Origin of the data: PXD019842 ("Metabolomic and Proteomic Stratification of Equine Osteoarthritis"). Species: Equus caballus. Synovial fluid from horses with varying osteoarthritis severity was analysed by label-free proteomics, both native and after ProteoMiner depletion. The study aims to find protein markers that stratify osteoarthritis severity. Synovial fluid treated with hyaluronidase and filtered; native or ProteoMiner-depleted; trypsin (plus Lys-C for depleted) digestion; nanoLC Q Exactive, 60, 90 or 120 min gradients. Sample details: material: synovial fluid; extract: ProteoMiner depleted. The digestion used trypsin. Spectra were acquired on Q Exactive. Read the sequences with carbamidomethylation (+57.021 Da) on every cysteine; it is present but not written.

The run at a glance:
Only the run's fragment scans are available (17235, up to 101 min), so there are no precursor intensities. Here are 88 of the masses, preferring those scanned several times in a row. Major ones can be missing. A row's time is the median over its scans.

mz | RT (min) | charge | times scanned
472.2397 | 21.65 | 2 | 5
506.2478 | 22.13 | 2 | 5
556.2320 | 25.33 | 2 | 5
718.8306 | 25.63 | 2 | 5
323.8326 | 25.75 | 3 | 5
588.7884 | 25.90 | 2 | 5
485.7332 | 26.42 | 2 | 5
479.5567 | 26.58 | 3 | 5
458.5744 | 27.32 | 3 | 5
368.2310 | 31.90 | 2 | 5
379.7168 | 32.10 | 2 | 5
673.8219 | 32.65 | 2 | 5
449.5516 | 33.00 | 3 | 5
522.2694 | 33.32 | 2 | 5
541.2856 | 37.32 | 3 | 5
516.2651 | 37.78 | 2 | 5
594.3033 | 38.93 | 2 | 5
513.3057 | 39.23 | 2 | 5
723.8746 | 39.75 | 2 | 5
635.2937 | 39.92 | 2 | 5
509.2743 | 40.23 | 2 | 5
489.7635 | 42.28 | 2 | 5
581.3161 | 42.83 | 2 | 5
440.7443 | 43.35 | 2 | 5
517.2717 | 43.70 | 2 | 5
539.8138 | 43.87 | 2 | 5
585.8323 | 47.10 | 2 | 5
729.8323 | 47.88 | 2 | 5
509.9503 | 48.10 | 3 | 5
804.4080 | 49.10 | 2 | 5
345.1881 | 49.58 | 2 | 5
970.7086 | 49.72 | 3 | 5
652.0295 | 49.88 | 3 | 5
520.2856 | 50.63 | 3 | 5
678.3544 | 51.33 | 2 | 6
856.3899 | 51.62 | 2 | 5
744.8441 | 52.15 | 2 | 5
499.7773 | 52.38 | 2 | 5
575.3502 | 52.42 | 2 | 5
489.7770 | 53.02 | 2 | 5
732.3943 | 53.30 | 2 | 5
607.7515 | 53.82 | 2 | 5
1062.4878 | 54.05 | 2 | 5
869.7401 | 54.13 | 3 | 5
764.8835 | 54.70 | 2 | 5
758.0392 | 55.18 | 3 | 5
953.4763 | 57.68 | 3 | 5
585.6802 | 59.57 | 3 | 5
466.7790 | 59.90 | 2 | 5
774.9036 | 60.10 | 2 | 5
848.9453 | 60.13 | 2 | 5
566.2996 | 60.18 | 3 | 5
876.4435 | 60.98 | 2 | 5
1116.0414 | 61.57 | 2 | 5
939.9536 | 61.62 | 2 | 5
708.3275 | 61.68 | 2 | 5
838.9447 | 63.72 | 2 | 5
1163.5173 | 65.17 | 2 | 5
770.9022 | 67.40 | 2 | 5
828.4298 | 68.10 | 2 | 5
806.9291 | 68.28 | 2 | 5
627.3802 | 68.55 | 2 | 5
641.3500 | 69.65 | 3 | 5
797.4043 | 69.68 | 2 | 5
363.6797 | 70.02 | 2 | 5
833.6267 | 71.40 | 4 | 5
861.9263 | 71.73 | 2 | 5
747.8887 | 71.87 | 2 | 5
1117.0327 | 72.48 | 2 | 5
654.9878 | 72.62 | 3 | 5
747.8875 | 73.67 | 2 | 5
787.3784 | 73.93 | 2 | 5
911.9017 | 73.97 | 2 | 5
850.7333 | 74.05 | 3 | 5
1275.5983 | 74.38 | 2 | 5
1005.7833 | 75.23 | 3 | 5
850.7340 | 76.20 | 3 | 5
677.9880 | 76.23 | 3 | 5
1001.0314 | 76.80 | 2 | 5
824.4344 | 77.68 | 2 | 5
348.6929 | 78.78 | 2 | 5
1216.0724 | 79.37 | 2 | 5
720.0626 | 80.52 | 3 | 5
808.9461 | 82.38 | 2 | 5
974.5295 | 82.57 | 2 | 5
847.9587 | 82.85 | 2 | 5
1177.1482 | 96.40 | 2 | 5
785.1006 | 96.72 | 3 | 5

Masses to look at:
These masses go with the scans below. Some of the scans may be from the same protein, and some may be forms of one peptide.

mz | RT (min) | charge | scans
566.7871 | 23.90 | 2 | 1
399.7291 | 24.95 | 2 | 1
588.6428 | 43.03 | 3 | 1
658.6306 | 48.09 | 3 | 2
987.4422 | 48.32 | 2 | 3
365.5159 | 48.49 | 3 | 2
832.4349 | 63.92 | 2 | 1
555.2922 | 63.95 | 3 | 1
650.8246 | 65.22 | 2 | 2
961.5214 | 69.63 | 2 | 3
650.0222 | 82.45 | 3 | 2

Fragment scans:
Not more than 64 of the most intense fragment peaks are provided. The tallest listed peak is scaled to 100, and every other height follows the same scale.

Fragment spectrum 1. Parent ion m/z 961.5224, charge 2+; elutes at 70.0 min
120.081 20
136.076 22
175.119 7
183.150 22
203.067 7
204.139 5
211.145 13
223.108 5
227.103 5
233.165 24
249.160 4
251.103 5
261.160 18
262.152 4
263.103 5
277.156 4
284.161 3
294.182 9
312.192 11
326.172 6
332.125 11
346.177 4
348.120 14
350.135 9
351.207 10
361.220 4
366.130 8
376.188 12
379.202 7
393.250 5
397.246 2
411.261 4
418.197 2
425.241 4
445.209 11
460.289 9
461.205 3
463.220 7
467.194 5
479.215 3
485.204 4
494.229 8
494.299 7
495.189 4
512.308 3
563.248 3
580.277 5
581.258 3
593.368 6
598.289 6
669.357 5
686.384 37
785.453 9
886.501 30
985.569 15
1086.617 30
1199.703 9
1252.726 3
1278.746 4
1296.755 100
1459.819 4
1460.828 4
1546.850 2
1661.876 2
Potential peptides:
1. LFDSYPITVTVPEVVSR (confident)
Source protein: Clusterin (CLU, Q29482)
Assignments:
120.08 → imm. F
136.08 → imm. Y
175.12 → y1
183.15 → int(PI-CO)
203.07 → int(DS)
211.15 → int(PI)
223.11 → int(SY-CO)
227.10 → int(PE)
233.17 → a2
251.10 → int(SY)
261.16 → b2
262.15 → y2
263.10 → int(FD)
294.18 → int(PIT-H2O)
312.19 → int(PIT)
326.17 → int(VPE)
332.13 → int(FDS-H2O)
348.12 → int(DSY-H2O)
350.14 → int(FDS)
361.22 → y3
366.13 → int(DSY)
376.19 → b3
397.25 → int(VTVP)
411.26 → int(PITV)
425.24 → int(VPEV)
445.21 → b4-H2O
460.29 → y4
463.22 → b4
512.31 → int(PITVT)
669.36 → y6-NH3
686.38 → y6
785.45 → y7
886.50 → y8
985.57 → y9
1086.62 → y10
1199.70 → y11
1278.75 → y12-H2O
1296.76 → y12
1459.82 → y13
1460.83 → y13 iso1
1546.85 → y14
1661.88 → y15

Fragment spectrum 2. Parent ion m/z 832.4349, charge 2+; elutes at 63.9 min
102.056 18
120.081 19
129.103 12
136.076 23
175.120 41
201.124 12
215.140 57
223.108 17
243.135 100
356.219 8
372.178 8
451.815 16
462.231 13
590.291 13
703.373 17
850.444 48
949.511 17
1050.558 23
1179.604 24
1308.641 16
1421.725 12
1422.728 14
Potential peptides:
1. LELEETVFLQATDR (confident)
Source protein: Adiponectin A (C1QB, F7BUV8)
Assignments:
102.06 → imm. E
120.08 → imm. F
175.12 → y1
201.12 → int(TV)
215.14 → a2
243.14 → b2
356.22 → b3
372.18 → int(ELE)
462.23 → y4
590.29 → y5
703.37 → y6
850.44 → y7
949.51 → y8
1050.56 → y9
1179.60 → y10
1308.64 → y11
1421.73 → y12
1422.73 → y12 iso1

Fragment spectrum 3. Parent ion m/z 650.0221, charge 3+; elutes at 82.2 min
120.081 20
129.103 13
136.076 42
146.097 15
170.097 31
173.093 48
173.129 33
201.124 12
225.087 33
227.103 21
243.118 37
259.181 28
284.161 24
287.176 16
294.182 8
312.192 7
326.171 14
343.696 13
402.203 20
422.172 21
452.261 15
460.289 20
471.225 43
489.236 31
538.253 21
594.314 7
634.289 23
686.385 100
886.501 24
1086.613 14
Potential peptides:
1. [Delta:H(2)C(2)]-LFDSYPITVTVPEVVSR (possible)
Source protein: Clusterin (CLU, Q29482), if the peptide is right
Assignments:
120.08 → imm. F
136.08 → imm. Y
173.13 → int(TV-CO)
201.12 → int(TV)
227.10 → int(PE)
259.18 → a2
287.18 → b2
294.18 → int(PIT-H2O)
312.19 → int(PIT)
326.17 → int(VPE)
343.70 → y6 2+
402.20 → b3
460.29 → y4
471.23 → b4-H2O
489.24 → b4
634.29 → b5-H2O
686.39 → y6
886.50 → y8
1086.61 → y10

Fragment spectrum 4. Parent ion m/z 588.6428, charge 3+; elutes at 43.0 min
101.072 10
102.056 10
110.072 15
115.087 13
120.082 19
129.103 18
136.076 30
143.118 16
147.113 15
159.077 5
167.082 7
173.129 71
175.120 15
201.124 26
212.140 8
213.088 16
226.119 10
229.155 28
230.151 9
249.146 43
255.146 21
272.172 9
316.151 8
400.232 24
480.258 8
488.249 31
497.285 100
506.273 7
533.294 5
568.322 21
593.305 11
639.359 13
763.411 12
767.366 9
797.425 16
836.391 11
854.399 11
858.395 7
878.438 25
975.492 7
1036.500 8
Potential peptides:
1. SLDLSHNSLSAAAPGAPR (confident)
Source protein: Monocyte differentiation antigen CD14 (CD14, Q9TTT3)
Assignments:
110.07 → imm. H
159.08 → int(SA)
173.13 → a2
175.12 → y1
201.12 → b2
226.12 → int(APG)
249.15 → y5 2+
255.15 → y2-NH3
272.17 → y2
316.15 → b3
400.23 → y4
480.26 → y5-NH3
497.29 → y5
568.32 → y6
639.36 → y7
767.37 → b7
797.43 → y9
836.39 → b8-H2O
854.40 → b8
1036.50 → b10-H2O

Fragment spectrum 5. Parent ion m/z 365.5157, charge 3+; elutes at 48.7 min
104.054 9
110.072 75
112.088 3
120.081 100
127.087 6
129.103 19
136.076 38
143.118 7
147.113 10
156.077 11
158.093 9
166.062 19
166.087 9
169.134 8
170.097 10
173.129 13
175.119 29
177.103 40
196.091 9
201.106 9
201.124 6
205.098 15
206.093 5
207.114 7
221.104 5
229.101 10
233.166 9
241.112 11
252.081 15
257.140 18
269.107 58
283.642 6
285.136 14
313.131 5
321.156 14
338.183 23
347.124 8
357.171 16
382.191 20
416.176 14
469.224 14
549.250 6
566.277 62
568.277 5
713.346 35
Potential peptides:
1. IMHFPMYR (confident)
Source protein: Clusterin (CLU, Q29482)
Assignments:
104.05 → imm. M
110.07 → imm. H
112.09 → imm. R-NH3
120.08 → imm. F
136.08 → imm. Y
158.09 → y1-NH3
175.12 → y1
201.11 → int(PM-CO)
229.10 → int(PM)
241.11 → int(MH-CO)
257.14 → int(HF-CO)
269.11 → int(MH)
283.64 → y4 2+
285.14 → int(HF)
321.16 → y2-NH3
338.18 → y2
382.19 → b3
416.18 → int(MHF)
469.22 → y3
549.25 → y4-NH3
566.28 → y4
713.35 → y5

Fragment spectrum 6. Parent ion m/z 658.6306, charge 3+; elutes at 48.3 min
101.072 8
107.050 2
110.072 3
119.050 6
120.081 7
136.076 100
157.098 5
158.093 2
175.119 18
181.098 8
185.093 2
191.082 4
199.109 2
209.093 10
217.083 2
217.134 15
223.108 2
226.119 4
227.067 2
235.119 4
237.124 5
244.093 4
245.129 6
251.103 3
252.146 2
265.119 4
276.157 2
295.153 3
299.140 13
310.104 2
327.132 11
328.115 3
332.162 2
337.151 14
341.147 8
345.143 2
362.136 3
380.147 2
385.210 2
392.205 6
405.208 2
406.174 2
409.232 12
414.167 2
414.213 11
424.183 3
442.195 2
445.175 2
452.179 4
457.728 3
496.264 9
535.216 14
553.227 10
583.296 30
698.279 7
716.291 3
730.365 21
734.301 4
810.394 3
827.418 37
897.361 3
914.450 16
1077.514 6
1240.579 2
Potential peptides:
1. EPQDTYYYSPFSSPHR (confident)
Source protein: Clusterin (CLU, Q29482)
Assignments:
101.07 → imm. Q
110.07 → imm. H
120.08 → imm. F
136.08 → imm. Y
157.10 → int(SP-CO)
158.09 → y1-NH3
175.12 → y1
185.09 → int(SP)
199.11 → a2
209.09 → b2-H2O
217.08 → int(DT)
217.13 → int(PF-CO)
223.11 → int(YS-CO)
226.12 → int(PQ)
235.12 → int(PH)
237.12 → int(TY-CO)
244.09 → int(QD)
245.13 → int(PF)
251.10 → int(YS)
265.12 → int(TY)
295.15 → y2-NH3
299.14 → int(YY-CO)
327.13 → int(YY)
332.16 → int(SPF)
337.15 → b3-H2O
341.15 → int(PQD)
345.14 → int(QDT)
362.14 → int(DTY-H2O)
380.15 → int(DTY)
392.21 → y3-NH3
405.21 → y7-H2O 2+
409.23 → y3
414.17 → int(YYS)
414.21 → y7 2+
442.20 → int(PQDT)
452.18 → b4-H2O
457.73 → y8 2+
496.26 → y4
553.23 → b5-H2O
583.30 → y5
716.29 → b6-H2O
730.37 → y6
734.30 → b6
810.39 → y7-NH3
827.42 → y7
897.36 → b7
914.45 → y8
1077.51 → y9
1240.58 → y10

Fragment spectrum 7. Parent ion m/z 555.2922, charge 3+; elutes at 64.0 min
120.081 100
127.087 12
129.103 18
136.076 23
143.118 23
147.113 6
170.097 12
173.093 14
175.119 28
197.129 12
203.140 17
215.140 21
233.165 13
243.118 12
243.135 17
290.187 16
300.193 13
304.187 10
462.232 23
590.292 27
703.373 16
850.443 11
The same neutral mass as scan 2, in a different charge state and at about the same time. Recurring here: scan 2's b2, y1, y4, y5, y6 and y7.
Potential peptides:
1. LELEETVFLQATDR (probable)
Source protein: Adiponectin A (C1QB, F7BUV8)
Assignments:
120.08 → imm. F
173.09 → int(AT)
175.12 → y1
215.14 → a2
243.14 → b2
462.23 → y4
590.29 → y5
703.37 → y6
850.44 → y7

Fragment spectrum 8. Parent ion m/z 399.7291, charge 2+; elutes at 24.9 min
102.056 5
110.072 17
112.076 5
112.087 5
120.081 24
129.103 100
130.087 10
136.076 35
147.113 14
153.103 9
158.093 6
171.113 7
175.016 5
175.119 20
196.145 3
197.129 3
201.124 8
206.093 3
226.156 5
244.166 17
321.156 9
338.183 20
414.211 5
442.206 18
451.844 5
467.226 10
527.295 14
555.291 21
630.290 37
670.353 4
Potential peptides:
1. KPGSAGGPK (confident)
Source protein: Cytoplasmic linker associated protein 2 (CLASP2, F6XC09)
Assignments:
129.10 → y1-H2O
130.09 → y1-NH3
147.11 → y1
226.16 → b2
244.17 → y2
527.30 → a7
555.29 → b7
670.35 → y8

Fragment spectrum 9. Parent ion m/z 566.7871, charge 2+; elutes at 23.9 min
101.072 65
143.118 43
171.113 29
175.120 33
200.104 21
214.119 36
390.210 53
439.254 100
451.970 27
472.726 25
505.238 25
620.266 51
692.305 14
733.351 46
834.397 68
Potential peptides:
1. VAQTLDDGSAR (confident)
Source protein: Thymidine phosphorylase (TYMP, A0A9L0T2D6)
Assignments:
101.07 → imm. Q
143.12 → a2
171.11 → b2
175.12 → y1
200.10 → int(AQ)
390.21 → y4
472.73 → y9-H2O 2+
505.24 → y5
620.27 → y6
733.35 → y7
834.40 → y8

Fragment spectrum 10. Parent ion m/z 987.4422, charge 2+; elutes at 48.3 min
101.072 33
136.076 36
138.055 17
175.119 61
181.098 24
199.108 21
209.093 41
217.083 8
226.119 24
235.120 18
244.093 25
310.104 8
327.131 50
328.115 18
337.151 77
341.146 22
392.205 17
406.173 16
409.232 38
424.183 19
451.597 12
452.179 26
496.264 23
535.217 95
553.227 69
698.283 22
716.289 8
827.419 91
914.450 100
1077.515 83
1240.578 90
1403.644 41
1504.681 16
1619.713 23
Same neutral mass as scan 6, in a different charge state and at about the same time. The peaks in common include that scan's y1, y3, y4, y7, y8, y9 and y10.
Potential peptides:
1. EPQDTYYYSPFSSPHR (confident)
Source protein: Clusterin (CLU, Q29482)
Assignments:
101.07 → imm. Q
136.08 → imm. Y
175.12 → y1
199.11 → a2
209.09 → b2-H2O
217.08 → int(DT)
226.12 → int(PQ)
235.12 → int(PH)
244.09 → int(QD)
337.15 → b3-H2O
341.15 → int(PQD)
392.21 → y3-NH3
409.23 → y3
452.18 → b4-H2O
496.26 → y4
553.23 → b5-H2O
716.29 → b6-H2O
827.42 → y7
914.45 → y8
1077.52 → y9
1240.58 → y10
1403.64 → y11
1504.68 → y12
1619.71 → y13

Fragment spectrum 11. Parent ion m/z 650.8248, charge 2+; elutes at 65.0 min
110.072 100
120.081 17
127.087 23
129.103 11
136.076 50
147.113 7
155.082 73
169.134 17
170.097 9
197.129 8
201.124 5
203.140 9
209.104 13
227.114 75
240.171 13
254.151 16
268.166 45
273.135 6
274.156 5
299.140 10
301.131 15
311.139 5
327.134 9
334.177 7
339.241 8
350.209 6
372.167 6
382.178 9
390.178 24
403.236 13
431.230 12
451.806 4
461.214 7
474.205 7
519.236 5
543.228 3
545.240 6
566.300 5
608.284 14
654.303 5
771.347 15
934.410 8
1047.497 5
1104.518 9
Potential peptides:
1. VPGLYYFAYHA (confident)
Source protein: Adiponectin A (C1QB, F7BUV8)
Assignments:
110.07 → imm. H
120.08 → imm. F
127.09 → int(PG-CO)
136.08 → imm. Y
155.08 → int(PG)
169.13 → a2
197.13 → b2
209.10 → y2-H2O
227.11 → y2
254.15 → b3
268.17 → int(PGL)
273.14 → int(YH-CO)
299.14 → int(YY-CO)
301.13 → int(YH)
311.14 → int(YF)
327.13 → int(YY)
334.18 → int(GLY)
372.17 → y3-H2O
382.18 → int(YFA)
390.18 → y3
431.23 → int(PGLY)
461.21 → y4
474.21 → int(YYF)
519.24 → int(FAYH)
545.24 → int(YYFA)
608.28 → y5
771.35 → y6
934.41 → y7
1047.50 → y8
1104.52 → y9

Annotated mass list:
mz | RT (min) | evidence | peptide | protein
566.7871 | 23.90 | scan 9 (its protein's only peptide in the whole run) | VAQTLDDGSAR | TYMP (rests on one peptide)
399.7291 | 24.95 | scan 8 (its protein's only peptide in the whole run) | KPGSAGGPK | CLASP2 (rests on one peptide)
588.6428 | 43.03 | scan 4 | SLDLSHNSLSAAAPGAPR | CD14
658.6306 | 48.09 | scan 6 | EPQDTYYYSPFSSPHR | CLU
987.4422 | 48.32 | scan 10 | EPQDTYYYSPFSSPHR | CLU
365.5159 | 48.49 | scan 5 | IMHFPMYR | CLU
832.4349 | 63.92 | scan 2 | LELEETVFLQATDR | C1QB
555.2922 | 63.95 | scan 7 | LELEETVFLQATDR | C1QB
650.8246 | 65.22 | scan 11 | VPGLYYFAYHA | C1QB
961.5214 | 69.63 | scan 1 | LFDSYPITVTVPEVVSR | CLU
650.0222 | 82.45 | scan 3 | [Delta:H(2)C(2)]-LFDSYPITVTVPEVVSR (only a guess) | CLU, if the peptide is right

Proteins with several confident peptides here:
- Scans 1, 5, 6 and 10: 3 peptides of Clusterin (CLU, Q29482). These scans cover residues 198-213, 229-236 and 409-425 of its 449 residues. Scan 3 may belong here too.
- Scans 2, 7 and 11: 2 peptides of Adiponectin A (C1QB, F7BUV8). These scans cover residues 163-173 and 215-228 of its 252 residues.